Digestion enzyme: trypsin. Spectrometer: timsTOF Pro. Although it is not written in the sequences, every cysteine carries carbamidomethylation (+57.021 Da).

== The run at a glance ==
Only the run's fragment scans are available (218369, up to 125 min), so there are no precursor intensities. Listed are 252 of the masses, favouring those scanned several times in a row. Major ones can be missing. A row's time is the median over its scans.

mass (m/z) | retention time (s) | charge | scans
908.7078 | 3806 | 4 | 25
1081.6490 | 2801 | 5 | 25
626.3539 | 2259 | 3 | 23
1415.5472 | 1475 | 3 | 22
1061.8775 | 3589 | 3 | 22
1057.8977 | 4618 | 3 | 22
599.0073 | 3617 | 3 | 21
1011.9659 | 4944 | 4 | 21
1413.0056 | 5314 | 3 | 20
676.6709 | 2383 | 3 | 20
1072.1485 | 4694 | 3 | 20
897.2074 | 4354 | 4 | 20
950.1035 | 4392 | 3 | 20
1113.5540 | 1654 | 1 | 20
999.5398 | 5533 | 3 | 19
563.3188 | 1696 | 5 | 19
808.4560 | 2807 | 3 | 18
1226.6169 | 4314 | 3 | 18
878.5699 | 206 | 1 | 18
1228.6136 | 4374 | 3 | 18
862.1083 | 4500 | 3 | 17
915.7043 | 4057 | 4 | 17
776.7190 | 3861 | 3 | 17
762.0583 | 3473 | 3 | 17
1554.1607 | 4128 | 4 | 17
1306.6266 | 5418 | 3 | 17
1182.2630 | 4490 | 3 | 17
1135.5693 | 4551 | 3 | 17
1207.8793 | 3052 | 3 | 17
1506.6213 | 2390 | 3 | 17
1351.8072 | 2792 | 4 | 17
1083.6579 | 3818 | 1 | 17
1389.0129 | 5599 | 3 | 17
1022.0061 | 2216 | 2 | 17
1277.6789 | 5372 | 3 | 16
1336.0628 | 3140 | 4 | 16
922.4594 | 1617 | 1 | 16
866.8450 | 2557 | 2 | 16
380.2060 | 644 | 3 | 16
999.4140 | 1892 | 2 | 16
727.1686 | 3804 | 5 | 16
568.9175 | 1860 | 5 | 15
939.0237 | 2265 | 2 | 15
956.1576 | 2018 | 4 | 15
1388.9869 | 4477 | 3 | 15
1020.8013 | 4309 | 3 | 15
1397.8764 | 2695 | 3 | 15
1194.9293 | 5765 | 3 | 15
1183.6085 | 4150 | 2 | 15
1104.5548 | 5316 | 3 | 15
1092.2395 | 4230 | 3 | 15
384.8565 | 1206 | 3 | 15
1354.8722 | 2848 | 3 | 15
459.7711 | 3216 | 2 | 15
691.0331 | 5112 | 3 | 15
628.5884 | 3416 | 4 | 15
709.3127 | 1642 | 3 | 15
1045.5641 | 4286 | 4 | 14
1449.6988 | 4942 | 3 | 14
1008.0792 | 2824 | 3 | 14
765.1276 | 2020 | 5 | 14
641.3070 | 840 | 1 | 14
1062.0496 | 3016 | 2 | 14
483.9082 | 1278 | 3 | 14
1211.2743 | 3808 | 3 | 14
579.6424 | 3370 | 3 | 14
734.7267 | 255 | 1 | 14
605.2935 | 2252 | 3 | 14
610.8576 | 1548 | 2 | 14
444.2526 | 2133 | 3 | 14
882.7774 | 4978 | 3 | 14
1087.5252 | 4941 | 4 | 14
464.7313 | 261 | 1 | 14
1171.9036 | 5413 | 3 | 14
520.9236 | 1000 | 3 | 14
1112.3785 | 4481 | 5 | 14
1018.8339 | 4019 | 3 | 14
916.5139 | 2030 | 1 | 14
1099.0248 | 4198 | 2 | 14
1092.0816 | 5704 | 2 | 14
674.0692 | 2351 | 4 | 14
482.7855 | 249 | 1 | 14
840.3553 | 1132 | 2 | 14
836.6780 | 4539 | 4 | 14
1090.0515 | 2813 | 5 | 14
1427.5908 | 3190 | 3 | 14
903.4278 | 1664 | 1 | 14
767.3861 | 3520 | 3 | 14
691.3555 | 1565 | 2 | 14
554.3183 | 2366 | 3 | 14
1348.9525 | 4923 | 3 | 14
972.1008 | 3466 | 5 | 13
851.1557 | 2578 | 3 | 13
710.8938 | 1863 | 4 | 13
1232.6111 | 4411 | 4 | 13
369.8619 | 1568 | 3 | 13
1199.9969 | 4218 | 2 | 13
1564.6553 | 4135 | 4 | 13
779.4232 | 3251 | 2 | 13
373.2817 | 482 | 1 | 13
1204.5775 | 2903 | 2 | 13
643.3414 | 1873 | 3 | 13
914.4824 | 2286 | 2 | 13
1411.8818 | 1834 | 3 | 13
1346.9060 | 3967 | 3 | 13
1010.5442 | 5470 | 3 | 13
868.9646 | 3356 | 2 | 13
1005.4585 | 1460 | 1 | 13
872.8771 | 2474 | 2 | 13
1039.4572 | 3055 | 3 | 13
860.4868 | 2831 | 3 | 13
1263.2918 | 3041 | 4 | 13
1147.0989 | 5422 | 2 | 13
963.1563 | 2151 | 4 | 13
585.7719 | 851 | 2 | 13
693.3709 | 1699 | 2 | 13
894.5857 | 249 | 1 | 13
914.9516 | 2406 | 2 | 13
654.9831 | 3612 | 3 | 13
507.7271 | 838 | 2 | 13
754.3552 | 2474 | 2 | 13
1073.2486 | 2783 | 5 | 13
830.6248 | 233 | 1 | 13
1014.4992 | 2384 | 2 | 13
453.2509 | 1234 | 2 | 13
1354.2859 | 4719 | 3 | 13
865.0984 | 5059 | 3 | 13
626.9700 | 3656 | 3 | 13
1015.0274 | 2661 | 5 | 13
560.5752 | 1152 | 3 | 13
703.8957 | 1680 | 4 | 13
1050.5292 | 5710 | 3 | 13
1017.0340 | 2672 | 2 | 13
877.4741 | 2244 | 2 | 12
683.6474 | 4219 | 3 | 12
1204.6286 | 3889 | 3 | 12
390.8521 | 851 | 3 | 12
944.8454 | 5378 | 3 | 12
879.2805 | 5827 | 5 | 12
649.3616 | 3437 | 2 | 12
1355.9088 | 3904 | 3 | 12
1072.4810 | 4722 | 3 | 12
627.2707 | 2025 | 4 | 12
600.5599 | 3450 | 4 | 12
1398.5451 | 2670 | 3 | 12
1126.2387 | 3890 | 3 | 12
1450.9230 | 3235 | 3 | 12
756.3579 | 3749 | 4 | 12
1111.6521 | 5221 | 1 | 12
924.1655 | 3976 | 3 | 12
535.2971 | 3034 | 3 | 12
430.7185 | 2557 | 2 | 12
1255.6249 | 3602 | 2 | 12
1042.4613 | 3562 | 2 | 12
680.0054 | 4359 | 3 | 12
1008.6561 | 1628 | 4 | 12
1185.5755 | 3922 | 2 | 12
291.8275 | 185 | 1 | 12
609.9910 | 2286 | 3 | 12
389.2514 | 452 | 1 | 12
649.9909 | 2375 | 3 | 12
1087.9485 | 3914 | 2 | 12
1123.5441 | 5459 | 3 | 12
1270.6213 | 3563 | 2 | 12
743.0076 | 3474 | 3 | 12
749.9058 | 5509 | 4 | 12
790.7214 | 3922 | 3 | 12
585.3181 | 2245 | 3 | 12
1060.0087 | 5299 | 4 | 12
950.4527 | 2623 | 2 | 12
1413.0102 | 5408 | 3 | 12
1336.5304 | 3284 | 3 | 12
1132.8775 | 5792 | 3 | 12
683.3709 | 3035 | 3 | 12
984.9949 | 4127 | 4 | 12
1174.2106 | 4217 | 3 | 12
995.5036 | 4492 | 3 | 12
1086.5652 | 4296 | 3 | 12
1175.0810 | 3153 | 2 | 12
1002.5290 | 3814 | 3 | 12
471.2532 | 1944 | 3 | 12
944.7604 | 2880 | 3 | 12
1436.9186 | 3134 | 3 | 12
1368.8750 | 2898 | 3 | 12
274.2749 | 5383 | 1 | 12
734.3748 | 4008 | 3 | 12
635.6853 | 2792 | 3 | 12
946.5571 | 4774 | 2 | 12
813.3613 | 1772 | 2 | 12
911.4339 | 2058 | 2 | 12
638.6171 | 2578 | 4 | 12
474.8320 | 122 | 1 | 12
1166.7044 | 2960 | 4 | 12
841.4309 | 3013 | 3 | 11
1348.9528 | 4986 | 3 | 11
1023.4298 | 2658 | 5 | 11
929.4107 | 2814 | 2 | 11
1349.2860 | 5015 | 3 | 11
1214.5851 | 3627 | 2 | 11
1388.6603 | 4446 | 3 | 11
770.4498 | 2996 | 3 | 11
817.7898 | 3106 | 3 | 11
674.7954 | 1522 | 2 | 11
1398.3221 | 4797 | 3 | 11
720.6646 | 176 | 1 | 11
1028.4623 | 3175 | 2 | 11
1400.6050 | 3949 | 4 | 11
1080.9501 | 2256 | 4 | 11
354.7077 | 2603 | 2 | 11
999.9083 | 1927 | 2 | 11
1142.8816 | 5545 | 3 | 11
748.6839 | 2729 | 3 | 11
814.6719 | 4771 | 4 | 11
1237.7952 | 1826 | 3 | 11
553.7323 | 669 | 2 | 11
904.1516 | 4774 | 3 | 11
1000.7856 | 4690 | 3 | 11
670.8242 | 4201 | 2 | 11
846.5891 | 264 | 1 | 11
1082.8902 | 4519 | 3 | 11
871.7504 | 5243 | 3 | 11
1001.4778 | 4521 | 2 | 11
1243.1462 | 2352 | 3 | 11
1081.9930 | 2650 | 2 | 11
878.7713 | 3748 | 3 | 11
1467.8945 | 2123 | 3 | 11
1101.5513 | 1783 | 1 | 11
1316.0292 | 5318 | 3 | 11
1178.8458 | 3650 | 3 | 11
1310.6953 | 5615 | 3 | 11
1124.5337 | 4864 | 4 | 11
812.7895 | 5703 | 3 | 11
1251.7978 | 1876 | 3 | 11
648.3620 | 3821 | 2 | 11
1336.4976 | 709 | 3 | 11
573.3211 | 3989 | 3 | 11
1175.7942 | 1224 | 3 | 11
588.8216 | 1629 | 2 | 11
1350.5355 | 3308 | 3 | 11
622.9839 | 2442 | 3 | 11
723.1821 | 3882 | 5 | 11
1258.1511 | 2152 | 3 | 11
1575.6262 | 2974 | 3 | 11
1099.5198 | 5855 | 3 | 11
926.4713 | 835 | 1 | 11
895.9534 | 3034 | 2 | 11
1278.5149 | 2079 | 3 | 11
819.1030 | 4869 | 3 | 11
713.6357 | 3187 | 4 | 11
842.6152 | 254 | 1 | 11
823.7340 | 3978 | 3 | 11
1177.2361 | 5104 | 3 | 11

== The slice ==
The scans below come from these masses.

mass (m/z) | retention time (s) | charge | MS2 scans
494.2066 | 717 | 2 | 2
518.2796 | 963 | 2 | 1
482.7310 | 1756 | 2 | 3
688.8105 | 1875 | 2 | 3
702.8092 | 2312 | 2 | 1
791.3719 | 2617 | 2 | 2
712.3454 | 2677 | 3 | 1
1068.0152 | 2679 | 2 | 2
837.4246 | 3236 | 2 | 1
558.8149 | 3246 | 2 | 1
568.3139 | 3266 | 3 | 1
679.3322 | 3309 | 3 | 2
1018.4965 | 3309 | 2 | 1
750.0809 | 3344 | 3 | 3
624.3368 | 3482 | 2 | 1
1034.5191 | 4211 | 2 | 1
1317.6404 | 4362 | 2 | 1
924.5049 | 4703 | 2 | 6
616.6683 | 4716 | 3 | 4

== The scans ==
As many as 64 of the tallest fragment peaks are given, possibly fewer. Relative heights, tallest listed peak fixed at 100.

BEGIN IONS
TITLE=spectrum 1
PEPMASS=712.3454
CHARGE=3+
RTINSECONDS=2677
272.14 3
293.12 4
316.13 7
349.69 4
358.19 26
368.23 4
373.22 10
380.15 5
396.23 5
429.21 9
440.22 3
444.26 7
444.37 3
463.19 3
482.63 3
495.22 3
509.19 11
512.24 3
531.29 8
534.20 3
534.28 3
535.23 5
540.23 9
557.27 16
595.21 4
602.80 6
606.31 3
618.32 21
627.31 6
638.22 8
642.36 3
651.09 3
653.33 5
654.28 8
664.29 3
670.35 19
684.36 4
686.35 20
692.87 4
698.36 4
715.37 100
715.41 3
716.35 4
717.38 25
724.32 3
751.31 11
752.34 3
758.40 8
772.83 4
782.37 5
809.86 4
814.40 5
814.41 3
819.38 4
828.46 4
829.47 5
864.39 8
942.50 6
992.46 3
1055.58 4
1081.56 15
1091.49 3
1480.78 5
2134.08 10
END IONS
Ion assignments:
y3+ +TPR	373.22
y4+ +A	444.26
y5+ +S	531.29
y6+ +S	618.32
y7+ +P	715.37
y7++	358.19
y8+ +L	828.46
y9+ +N	942.50
y13++	692.87
b3+ +SEY	380.15
b4+ +E	509.19
b5+ +E	638.22
b6+ +I	751.31
b7+ +L	864.39
b8+ +Q	992.46
y7-NH3+	698.36
y12-H2O++	627.31
y13-NH3++	684.36
y14-NH3+	1480.78
int(EY)	293.12
int(SNN)	316.13
int(SNNL)	429.21
Proposed peptide: SEYEEILQSNNLPSSATPR (confidence 99%)

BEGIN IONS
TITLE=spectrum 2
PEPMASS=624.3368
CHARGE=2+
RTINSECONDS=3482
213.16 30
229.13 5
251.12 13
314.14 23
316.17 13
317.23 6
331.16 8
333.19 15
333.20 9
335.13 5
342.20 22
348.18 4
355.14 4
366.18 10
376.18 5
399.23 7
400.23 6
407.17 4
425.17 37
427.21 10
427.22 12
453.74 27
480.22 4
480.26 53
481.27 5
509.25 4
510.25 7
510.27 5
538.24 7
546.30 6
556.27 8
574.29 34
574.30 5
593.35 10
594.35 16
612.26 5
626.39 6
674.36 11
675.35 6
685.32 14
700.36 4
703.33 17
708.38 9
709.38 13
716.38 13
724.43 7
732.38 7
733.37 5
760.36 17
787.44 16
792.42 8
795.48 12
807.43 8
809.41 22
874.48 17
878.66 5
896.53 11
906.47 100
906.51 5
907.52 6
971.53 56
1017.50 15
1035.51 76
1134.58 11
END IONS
Ion assignments:
y2+ +WK	333.19
y3+ +F	480.26
y4+ +I	593.35
y5+ +D	708.38
y6+ +T	809.41
y7+ +P	906.47
y7++	453.74
y8+ +E	1035.51
y9+ +V	1134.58
b2+ +IV	213.16
b3+ +E	342.20
y2-NH3+	316.17
y8-H2O+	1017.50
y8-H2O++	509.25
int(PTD)	314.14
int(DIF)	376.18
int(VEPT)	427.22
int(PTDIF)	574.29
int(PTDIFW)	760.36
Proposed peptide: IVEPTDIFWK (confidence 99%)

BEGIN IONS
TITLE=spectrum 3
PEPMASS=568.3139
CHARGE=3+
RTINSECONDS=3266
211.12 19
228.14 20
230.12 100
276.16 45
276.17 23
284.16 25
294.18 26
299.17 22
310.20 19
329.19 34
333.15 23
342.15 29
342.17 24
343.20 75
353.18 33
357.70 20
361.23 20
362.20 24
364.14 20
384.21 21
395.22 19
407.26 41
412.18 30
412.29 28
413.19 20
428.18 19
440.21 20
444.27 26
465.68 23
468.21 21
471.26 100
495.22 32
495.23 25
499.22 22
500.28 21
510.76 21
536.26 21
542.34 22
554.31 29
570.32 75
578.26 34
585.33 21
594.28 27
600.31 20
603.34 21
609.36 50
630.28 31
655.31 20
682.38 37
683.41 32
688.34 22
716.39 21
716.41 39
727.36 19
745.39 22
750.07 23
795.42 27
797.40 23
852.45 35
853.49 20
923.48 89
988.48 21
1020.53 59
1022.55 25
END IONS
Ion assignments:
y2+ +FK	294.18
y3+ +L	407.26
y5+ +TT	609.36
y7+ +GE	795.42
y8+ +G	852.45
y9+ +A	923.48
y10+ +P	1020.53
y10++	510.76
b2+ +TQ	230.12
b3+ +I	343.20
b4+ +Q	471.26
b5+ +V	570.32
b6+ +L	683.41
int(PAGGE)	412.18
Proposed peptide: TQIQVLPAGGETTLFK (confidence 99%)

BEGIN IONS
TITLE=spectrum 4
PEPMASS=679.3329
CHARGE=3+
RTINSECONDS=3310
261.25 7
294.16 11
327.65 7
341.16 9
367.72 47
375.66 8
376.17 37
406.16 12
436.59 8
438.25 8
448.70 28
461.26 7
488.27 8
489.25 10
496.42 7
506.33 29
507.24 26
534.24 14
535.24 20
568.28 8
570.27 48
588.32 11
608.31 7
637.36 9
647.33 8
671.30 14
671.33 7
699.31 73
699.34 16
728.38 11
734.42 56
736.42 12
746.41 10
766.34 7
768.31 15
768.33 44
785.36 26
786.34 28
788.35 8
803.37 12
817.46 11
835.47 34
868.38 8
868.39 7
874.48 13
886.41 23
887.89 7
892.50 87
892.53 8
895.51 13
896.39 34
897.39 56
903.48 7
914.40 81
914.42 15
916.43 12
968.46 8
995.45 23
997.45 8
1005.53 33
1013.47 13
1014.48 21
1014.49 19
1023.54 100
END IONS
Ion assignments:
y4+	506.33
y5+ +M	637.36
y6+ +P	734.42
y6++	367.72
y7+ +T	835.47
y8+ +G	892.50
y9+ +M	1023.54
b3+ +GHV	294.16
b5+ +FE	570.27
b6+ +E	699.31
b7+ +S	786.34
b8+ +Q	914.40
b9+ +V	1013.47
b9++	507.24
y7-H2O+	817.46
y8-H2O+	874.48
y9-H2O+	1005.53
b6-H2O++	341.16
b7-H2O+	768.33
b8-H2O+	896.39
b8-H2O++	448.70
b9-H2O+	995.45
a8+	886.41
int(PMF)	376.17
int(PMFI)	489.25
int(PMFIV)	588.32
Proposed peptide: GHVFEESQVMGTPMFIVK (confidence 99%)

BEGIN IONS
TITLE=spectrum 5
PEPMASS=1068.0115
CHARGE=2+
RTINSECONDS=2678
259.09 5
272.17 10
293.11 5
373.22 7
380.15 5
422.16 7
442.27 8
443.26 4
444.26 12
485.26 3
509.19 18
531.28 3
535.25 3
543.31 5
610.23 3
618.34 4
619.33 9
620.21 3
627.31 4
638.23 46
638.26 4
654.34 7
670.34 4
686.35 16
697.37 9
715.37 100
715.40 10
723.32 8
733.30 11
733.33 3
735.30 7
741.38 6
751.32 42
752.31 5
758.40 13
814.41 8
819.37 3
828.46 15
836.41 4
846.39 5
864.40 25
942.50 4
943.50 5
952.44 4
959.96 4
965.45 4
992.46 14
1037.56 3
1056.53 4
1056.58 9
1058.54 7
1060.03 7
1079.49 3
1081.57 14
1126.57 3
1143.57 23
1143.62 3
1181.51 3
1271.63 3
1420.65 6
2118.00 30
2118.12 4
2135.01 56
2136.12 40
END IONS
The same neutral mass as scan 1, at another charge and at about the same time. Recurring here: that scan's b7+, b8+, y3+, y4+, y5+, y7+, y8+ and y9+.
Ion assignments:
y2+ +PR	272.17
y3+ +T	373.22
y4+ +A	444.26
y5+ +S	531.28
y7+ +PS	715.37
y8+ +L	828.46
y9+ +N	942.50
y10+ +N	1056.53
y11+ +S	1143.57
y12+ +Q	1271.63
y17++	959.96
b3+ +SEY	380.15
b4+ +E	509.19
b5+ +E	638.23
b6+ +I	751.32
b7+ +L	864.40
b8+ +Q	992.46
b9+ +S	1079.49
b12+ +NNL	1420.65
y7-H2O+	697.37
y12-H2O++	627.31
b5-H2O+	620.21
b6-H2O+	733.30
b7-H2O+	846.39
a5+	610.23
a6+	723.32
a7+	836.41
precursor+	2135.01
int(EE)	259.09
int(EY)	293.11
int(EYE)	422.16
int(ILQS)	442.27
int(EEIL)	485.26
y9+ isotope	943.50
Proposed peptide: SEYEEILQSNNLPSSATPR (confidence 99%)

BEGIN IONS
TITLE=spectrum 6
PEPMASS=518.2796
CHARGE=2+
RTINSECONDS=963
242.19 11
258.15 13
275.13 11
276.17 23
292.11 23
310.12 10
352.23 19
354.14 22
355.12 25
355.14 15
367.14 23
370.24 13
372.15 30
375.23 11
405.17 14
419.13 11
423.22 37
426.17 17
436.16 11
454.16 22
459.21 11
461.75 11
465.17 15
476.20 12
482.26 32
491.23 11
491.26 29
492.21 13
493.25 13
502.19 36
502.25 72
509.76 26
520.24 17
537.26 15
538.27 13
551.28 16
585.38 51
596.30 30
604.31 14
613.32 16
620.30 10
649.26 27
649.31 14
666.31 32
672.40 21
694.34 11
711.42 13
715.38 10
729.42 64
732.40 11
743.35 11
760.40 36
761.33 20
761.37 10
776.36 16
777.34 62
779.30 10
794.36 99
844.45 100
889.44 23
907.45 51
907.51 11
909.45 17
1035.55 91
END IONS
Ion assignments:
y3+ +FEK	423.22
y4+ +N	537.26
y5+ +E	666.31
y6+ +Q	794.36
y7+ +I	907.45
b2+ +KI	242.19
b3+ +Q	370.24
b5+ +EN	613.32
b6+ +F	760.40
b7+ +E	889.44
y2-H2O+	258.15
y4-NH3+	520.24
y6-H2O+	776.36
y6-NH3+	777.34
b3-H2O+	352.23
b4-NH3+	482.26
b5-NH3+	596.30
a6+	732.40
precursor-NH3++	509.76
precursor+	1035.55
int(QEN)	372.15
Proposed peptide: KIQENFEK (confidence 99%)

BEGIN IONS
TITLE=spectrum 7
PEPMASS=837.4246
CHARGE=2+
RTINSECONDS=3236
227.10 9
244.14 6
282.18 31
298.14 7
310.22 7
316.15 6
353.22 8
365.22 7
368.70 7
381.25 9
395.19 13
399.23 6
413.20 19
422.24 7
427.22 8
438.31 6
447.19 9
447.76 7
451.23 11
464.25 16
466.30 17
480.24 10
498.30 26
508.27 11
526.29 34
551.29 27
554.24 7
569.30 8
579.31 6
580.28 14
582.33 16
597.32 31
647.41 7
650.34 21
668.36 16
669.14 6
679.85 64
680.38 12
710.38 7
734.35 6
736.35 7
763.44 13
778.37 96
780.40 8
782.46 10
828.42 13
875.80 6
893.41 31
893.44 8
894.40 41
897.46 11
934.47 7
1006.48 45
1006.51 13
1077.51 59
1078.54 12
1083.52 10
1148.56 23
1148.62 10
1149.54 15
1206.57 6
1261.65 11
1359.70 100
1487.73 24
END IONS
Ion assignments:
y3+ +FER	451.23
y4+ +E	580.28
y6+ +PT	778.37
y7+ +D	893.41
y8+ +L	1006.48
y9+ +A	1077.51
y10+ +A	1148.56
y11+ +I	1261.65
y12++ +P	679.85
b3+ +ISD	316.15
b4+ +P	413.20
b5+ +I	526.29
b6+ +A	597.32
b7+ +A	668.36
b3-H2O+	298.14
b4-H2O+	395.19
b5-H2O+	508.27
b6-H2O+	579.31
b7-H2O+	650.34
b8-H2O+	763.44
precursor-H2O++	828.42
int(PIA)	282.18
int(LDPT)	427.22
Proposed peptide: ISDPIAALDPTEFER (confidence 99%)

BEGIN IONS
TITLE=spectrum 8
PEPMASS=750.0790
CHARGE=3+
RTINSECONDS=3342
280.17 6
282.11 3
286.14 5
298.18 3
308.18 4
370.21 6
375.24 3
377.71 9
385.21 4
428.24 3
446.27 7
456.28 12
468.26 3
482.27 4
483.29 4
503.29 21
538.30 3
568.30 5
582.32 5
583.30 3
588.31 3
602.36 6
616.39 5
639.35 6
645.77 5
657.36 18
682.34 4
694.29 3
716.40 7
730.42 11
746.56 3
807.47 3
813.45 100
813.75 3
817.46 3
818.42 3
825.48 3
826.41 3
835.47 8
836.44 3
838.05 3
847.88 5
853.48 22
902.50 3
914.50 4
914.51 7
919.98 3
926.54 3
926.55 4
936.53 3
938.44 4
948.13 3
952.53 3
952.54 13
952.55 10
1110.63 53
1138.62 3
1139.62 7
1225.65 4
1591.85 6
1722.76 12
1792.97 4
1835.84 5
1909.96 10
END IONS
Ion assignments: nothing assigned
Proposed peptide: unknown

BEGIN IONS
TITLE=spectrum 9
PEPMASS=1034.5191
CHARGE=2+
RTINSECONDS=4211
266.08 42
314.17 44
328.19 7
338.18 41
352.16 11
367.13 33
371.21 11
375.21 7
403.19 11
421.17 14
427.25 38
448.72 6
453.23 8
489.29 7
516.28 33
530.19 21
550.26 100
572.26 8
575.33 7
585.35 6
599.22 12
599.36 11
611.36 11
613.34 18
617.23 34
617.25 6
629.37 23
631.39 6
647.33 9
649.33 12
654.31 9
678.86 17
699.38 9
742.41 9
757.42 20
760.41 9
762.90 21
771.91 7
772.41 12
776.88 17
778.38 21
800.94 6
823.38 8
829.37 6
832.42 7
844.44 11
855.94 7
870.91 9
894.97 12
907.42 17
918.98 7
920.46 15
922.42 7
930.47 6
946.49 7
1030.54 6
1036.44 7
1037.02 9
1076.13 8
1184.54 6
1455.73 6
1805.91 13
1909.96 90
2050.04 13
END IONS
Ion assignments:
y2+ +YR	338.18
y4+ +PD	550.26
y5+ +V	649.33
y6+ +E	778.38
y7+ +E	907.42
y12++	776.88
y15+ +PFL	1909.96
b4+	403.19
b5+ +L	516.28
b6+ +L	629.37
b7+ +Q	757.42
y15-H2O++	946.49
b6-H2O+	611.36
Proposed peptide: ASPFLLQYIQEEVPDYR (confidence 99%)

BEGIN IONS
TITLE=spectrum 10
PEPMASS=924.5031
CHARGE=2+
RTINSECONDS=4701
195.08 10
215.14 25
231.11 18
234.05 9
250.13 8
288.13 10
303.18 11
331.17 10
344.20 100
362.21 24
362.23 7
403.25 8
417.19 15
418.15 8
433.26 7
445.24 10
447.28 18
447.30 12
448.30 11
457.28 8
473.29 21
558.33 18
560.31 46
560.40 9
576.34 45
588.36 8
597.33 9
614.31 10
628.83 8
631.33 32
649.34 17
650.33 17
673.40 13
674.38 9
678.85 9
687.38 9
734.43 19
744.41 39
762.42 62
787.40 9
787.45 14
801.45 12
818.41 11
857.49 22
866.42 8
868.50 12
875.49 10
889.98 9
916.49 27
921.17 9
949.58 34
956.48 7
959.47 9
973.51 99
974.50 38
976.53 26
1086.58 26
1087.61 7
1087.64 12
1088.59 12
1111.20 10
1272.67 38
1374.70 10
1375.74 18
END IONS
Ion assignments: nothing assigned
Proposed peptide: unidentified

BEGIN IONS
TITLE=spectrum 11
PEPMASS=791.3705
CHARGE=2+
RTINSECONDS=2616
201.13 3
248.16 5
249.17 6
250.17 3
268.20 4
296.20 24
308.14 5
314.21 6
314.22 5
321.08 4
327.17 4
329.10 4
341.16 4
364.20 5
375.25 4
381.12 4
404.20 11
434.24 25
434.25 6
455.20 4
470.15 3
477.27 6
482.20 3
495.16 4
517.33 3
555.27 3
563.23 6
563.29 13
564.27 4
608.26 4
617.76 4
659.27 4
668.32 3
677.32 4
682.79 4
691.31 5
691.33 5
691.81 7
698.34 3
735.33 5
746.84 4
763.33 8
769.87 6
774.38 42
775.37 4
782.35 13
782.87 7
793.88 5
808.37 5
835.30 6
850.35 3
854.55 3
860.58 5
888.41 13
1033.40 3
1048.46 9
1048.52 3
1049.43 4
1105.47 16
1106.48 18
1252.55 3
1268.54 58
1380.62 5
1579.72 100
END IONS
Ion assignments:
y2+ +TK	248.16
y3+ +W	434.24
y4+ +E	563.29
y5+ +N	677.32
y6+ +P	774.38
y7+ +N	888.41
y8+ +C	1048.46
y9+ +G	1105.47
y10+ +Y	1268.54
y11++ +I	691.31
b2+ +LS	201.13
b3+ +I	314.21
b4+ +Y	477.27
b7+ +GCN	808.37
y11-NH3++	682.79
b3-H2O+	296.20
precursor-H2O++	782.35
precursor-NH3++	782.87
int(YGC)	381.12
y11++ isotope	691.81
y9+ isotope	1106.48
Proposed peptide: LSIYGCNPNEWTK (confidence 99%)

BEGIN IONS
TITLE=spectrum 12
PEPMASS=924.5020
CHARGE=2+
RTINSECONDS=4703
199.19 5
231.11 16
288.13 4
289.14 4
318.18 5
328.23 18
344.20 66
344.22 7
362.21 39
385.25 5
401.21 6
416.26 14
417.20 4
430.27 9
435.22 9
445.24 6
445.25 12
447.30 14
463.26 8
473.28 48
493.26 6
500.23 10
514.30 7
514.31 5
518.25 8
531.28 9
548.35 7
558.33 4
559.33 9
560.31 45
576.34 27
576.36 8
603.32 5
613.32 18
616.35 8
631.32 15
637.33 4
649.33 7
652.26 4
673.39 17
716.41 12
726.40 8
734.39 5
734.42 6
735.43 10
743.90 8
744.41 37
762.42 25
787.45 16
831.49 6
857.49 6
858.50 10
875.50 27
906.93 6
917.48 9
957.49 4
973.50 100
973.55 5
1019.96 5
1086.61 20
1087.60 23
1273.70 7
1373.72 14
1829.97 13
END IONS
Ion assignments: nothing assigned
Proposed peptide: unknown

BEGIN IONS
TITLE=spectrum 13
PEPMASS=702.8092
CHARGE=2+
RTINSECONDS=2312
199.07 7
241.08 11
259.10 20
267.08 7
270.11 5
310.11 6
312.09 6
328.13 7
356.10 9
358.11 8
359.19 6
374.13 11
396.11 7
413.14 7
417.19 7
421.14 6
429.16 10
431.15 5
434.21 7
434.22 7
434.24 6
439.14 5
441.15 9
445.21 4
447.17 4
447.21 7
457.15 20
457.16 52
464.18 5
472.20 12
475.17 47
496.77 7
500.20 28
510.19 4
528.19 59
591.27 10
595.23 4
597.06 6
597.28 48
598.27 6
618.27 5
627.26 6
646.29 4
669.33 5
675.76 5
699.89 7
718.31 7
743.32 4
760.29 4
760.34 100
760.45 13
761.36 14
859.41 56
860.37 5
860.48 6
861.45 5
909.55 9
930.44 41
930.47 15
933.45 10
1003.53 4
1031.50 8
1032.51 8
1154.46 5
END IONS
Ion assignments:
y3+ +CVR	434.22
y4+ +Y	597.28
y5+ +Y	760.34
y6+ +V	859.41
y7+ +A	930.44
y8+ +T	1031.50
b4+	475.17
y3-NH3+	417.19
y5-NH3+	743.32
b2-H2O+	241.08
b3-H2O+	356.10
b4-H2O+	457.16
b5-H2O+	528.19
b6-H2O+	627.26
a4+	447.17
y8+ isotope	1032.51
Proposed peptide: (fo)-TEDTAVYYCVR (confidence 90%)

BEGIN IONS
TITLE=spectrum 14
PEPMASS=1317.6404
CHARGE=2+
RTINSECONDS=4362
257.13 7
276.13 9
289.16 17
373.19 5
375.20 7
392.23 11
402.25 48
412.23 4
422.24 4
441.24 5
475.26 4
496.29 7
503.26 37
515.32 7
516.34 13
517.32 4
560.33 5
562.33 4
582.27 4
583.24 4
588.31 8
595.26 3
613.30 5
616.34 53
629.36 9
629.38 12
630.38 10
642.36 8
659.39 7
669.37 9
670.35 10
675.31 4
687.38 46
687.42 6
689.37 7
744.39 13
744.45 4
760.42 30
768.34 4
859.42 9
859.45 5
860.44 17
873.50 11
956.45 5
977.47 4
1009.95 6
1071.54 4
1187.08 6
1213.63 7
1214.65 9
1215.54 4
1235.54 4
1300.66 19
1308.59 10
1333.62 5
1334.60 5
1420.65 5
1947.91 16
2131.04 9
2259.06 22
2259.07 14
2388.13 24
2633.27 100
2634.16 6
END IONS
Ion assignments:
y2+ +NR	289.16
y3+ +L	402.25
y4+ +I	515.32
y5+ +N	629.38
y6+ +M	760.42
y7+ +L	873.50
y10+ +PTE(me)	1214.65
y17+	1947.91
y21+	2388.13
b3+ +VFQ	375.20
b4+ +Q	503.26
b5+ +L	616.34
b6+ +A	687.38
b7+ +G	744.39
b8+ +D	859.42
b12+	1333.62
b13+ +S	1420.65
b6-H2O+	669.37
b6-NH3+	670.35
b9-H2O+	956.45
a6+	659.39
int(QQ)	257.13
int(FQ)	276.13
int(QQLA)	441.24
Proposed peptide: VFQQLAGDDMEVSPTE(me)LMNILNR (confidence 85%); other (confidence 15%)

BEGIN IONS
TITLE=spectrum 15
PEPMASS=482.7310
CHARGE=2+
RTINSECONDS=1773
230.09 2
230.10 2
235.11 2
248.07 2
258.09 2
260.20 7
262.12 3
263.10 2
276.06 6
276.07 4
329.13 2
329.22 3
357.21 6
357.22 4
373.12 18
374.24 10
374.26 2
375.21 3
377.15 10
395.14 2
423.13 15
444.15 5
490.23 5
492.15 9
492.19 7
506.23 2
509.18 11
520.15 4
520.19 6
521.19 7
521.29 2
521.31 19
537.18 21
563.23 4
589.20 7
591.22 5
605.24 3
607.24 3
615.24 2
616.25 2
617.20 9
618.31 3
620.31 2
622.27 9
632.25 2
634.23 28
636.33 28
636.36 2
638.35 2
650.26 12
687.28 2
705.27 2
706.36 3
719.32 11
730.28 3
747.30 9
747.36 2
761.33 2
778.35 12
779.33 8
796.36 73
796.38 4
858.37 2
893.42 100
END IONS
Ion assignments:
y2+ +LK	260.20
y3+ +N	374.24
y4+ +F	521.31
y5+ +D	636.33
y6+ +C	796.36
y7+ +P	893.42
b3+ +APC	329.13
b4+ +D	444.15
b5+ +F	591.22
b6+ +N	705.27
y3-NH3+	357.21
y6-NH3+	779.33
a5+	563.23
int(CD-CO)	248.07
int(FN)	262.12
int(DF)	263.10
int(CD)	276.06
int(PCD)	373.12
int(DFN)	377.15
int(CDF)	423.13
int(DFNL)	490.23
int(PCDF)	520.19
int(CDFN)	537.18
int(PCDFN)	634.23
Proposed peptide: APCDFNLK (confidence 99%)

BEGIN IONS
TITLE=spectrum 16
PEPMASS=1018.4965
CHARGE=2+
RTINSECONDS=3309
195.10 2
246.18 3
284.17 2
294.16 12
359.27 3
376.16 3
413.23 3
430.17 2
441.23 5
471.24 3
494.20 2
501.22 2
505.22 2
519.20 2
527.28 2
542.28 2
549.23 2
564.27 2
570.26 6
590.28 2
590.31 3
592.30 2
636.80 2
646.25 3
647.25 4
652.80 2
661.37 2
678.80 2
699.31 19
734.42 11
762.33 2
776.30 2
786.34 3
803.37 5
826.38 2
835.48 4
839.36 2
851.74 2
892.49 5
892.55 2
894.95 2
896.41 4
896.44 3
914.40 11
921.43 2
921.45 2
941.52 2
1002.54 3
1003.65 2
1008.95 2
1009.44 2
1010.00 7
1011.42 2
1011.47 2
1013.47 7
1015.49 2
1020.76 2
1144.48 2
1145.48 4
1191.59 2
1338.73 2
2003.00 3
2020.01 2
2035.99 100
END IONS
The same neutral mass as scan 4, at another charge and at about the same time. Recurring here: that scan's b5+, b6+, b7+, b8+, b9+, y6+, y7+ and y8+.
Ion assignments:
y2+ +VK	246.18
y3+ +I	359.27
y6+ +PMF	734.42
y7+ +T	835.48
y8+ +G	892.49
y16++	921.45
b3+ +GHV	294.16
b4+ +F	441.23
b5+ +E	570.26
b6+ +E	699.31
b7+ +S	786.34
b8+ +Q	914.40
b9+ +V	1013.47
b15++	839.36
b8-H2O+	896.41
precursor-NH3++	1010.00
precursor+	2035.99
Proposed peptide: GHVFEESQVMGTPMFIVK (confidence 99%)

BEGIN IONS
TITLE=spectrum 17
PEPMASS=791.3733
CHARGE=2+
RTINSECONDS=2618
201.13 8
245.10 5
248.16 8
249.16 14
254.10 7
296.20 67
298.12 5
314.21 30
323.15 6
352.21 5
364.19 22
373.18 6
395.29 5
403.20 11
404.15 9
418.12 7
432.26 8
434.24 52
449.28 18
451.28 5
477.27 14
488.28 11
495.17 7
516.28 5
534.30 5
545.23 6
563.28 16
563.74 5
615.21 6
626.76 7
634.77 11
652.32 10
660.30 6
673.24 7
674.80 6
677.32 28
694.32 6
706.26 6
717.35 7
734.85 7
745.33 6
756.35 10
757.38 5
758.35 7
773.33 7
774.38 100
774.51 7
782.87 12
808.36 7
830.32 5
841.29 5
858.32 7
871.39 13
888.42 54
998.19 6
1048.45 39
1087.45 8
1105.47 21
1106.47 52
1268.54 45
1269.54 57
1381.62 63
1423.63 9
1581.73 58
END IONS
The same precursor as scan 11 and at about the same time. Shared peaks include that scan's y3+, y4+, y5+, y6+, y7+, y8+, y9+ and y10+.
Ion assignments:
y2+ +TK	248.16
y3+ +W	434.24
y4+ +E	563.28
y5+ +N	677.32
y6+ +P	774.38
y7+ +N	888.42
y8+ +C	1048.45
y9+ +G	1105.47
y10+ +Y	1268.54
y10++	634.77
y11+ +I	1381.62
b3+ +LSI	314.21
b4+ +Y	477.27
b5+ +G	534.30
b6+ +C	694.32
b7+ +N	808.36
y5-NH3+	660.30
y6-H2O+	756.35
y7-NH3+	871.39
y9-H2O+	1087.45
b3-H2O+	296.20
b5-H2O+	516.28
precursor-NH3++	782.87
precursor+	1581.73
int(SIY)	364.19
y10+ isotope	1269.54
Proposed peptide: LSIYGCNPNEWTK (confidence 99%)

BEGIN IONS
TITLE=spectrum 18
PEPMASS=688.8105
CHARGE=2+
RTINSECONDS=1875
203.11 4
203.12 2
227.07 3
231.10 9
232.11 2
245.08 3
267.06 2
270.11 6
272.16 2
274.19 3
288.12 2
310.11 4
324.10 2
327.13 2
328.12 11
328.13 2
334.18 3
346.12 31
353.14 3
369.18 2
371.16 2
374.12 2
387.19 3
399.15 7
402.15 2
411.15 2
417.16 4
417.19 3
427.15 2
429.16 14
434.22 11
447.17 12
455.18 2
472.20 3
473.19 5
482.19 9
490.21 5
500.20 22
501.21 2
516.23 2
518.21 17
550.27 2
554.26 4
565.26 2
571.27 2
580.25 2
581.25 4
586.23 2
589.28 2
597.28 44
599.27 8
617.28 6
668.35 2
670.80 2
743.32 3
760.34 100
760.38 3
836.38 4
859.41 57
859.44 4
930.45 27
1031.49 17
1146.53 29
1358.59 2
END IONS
Relative to scan 13, the neutral mass is about 28.00 Da lighter. The peaks in common include that scan's y3+, y4+, y5+, y6+, y7+ and y8+. Shifted by that mass: scan 13's b4+ to 447.17.
Ion assignments:
y2+ +VR	274.19
y3+ +C	434.22
y4+ +Y	597.28
y5+ +Y	760.34
y6+ +V	859.41
y7+ +A	930.45
y8+ +T	1031.49
y9+ +D	1146.53
b2+ +TE	231.10
b3+ +D	346.12
b4+ +T	447.17
b5+ +A	518.21
b6+ +V	617.28
y3-NH3+	417.19
y4-NH3+	580.25
y5-NH3+	743.32
y9-NH3++	565.26
b3-H2O+	328.12
b4-H2O+	429.16
b5-H2O+	500.20
b6-H2O+	599.27
a2+	203.11
a5+	490.21
a6+	589.28
int(ED)	245.08
int(YC)	324.10
int(YY)	327.13
int(DTAV)	387.19
int(EDTA)	417.16
int(VYYC)	586.23
Proposed peptide: TEDTAVYYCVR (confidence 99%)

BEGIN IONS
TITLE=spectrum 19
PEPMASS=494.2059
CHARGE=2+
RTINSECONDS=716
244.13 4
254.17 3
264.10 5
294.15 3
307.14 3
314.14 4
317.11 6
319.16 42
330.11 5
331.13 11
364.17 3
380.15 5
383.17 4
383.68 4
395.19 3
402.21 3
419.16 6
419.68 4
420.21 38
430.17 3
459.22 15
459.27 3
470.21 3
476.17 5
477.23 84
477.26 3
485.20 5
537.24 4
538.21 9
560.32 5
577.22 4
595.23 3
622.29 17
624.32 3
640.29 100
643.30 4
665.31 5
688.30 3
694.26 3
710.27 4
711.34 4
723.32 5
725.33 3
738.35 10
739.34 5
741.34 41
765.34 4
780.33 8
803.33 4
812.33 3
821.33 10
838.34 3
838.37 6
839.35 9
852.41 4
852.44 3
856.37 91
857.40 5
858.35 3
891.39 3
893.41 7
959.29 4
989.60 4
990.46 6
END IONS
Ion assignments:
y2+ +M(ox)K	294.15
y6+	640.29
y7+ +T	741.34
y8+ +D	856.37
b4+	419.16
b7+ +MGS	694.26
y7-H2O+	723.32
y8-H2O+	838.34
y8-NH3+	839.35
y8-H2O++	419.68
b3-H2O+	330.11
precursor-H2O++	485.20
Proposed peptide: MDTAMGSM(ox)K (confidence 50%); MDTAM(ox)GSMK (confidence 35%); other (confidence 15%)
The peaks do not settle the modification site.

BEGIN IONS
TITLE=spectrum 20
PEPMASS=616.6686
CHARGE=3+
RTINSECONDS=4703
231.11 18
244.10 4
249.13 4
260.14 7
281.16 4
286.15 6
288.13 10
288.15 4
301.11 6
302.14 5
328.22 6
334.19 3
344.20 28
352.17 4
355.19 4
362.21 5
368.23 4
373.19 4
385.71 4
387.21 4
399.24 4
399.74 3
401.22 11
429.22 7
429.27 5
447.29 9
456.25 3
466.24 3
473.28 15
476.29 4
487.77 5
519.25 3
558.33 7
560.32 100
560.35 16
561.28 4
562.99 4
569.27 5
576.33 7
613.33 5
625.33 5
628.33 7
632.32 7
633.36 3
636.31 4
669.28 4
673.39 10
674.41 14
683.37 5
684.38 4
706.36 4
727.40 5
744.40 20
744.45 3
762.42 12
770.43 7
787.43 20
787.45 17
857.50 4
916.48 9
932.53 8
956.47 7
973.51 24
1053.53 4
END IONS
Ion assignments: nothing assigned
Proposed peptide: no confident match

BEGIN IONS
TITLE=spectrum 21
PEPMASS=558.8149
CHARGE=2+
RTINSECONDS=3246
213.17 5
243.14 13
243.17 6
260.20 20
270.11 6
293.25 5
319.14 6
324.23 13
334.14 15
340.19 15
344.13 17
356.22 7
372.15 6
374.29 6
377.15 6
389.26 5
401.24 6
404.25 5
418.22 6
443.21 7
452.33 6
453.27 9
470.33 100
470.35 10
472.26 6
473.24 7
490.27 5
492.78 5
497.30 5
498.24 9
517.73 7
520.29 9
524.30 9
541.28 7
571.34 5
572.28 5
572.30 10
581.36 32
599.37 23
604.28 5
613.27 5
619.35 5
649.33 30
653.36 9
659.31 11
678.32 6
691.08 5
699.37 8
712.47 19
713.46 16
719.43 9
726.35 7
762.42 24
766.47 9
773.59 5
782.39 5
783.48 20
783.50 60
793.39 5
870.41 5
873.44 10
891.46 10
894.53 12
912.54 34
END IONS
Ion assignments:
y2+ +LK	260.20
y4+ +PI	470.33
y5+ +E	599.37
y6+ +L	712.47
y7+ +A	783.50
y8+ +E	912.54
b3+ +GFE	334.14
y2-NH3+	243.17
y4-H2O+	452.33
y5-H2O+	581.36
y7-NH3+	766.47
y8-H2O+	894.53
b7-H2O+	726.35
int(PIL)	324.23
int(LEP)	340.19
int(EALE)	443.21
int(LEPI)	453.27
Proposed peptide: GFEALEPILK (confidence 99%)

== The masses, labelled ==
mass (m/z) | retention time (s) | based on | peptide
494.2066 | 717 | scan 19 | MDTAMGSM(ox)K (site uncertain)
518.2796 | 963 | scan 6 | KIQENFEK
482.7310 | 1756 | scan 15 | APCDFNLK
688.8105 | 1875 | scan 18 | TEDTAVYYCVR
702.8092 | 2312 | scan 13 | (fo)-TEDTAVYYCVR
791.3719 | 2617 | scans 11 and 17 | LSIYGCNPNEWTK
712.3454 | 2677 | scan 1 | SEYEEILQSNNLPSSATPR
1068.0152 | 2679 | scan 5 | SEYEEILQSNNLPSSATPR
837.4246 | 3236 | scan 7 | ISDPIAALDPTEFER
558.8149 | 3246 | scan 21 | GFEALEPILK
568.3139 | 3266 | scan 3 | TQIQVLPAGGETTLFK
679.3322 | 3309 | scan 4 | GHVFEESQVMGTPMFIVK
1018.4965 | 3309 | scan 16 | GHVFEESQVMGTPMFIVK
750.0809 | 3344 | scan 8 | not assigned
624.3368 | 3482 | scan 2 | IVEPTDIFWK
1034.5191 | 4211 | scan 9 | ASPFLLQYIQEEVPDYR
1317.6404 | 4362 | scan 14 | VFQQLAGDDMEVSPTE(me)LMNILNR
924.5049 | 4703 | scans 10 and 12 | not assigned
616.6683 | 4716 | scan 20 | not assigned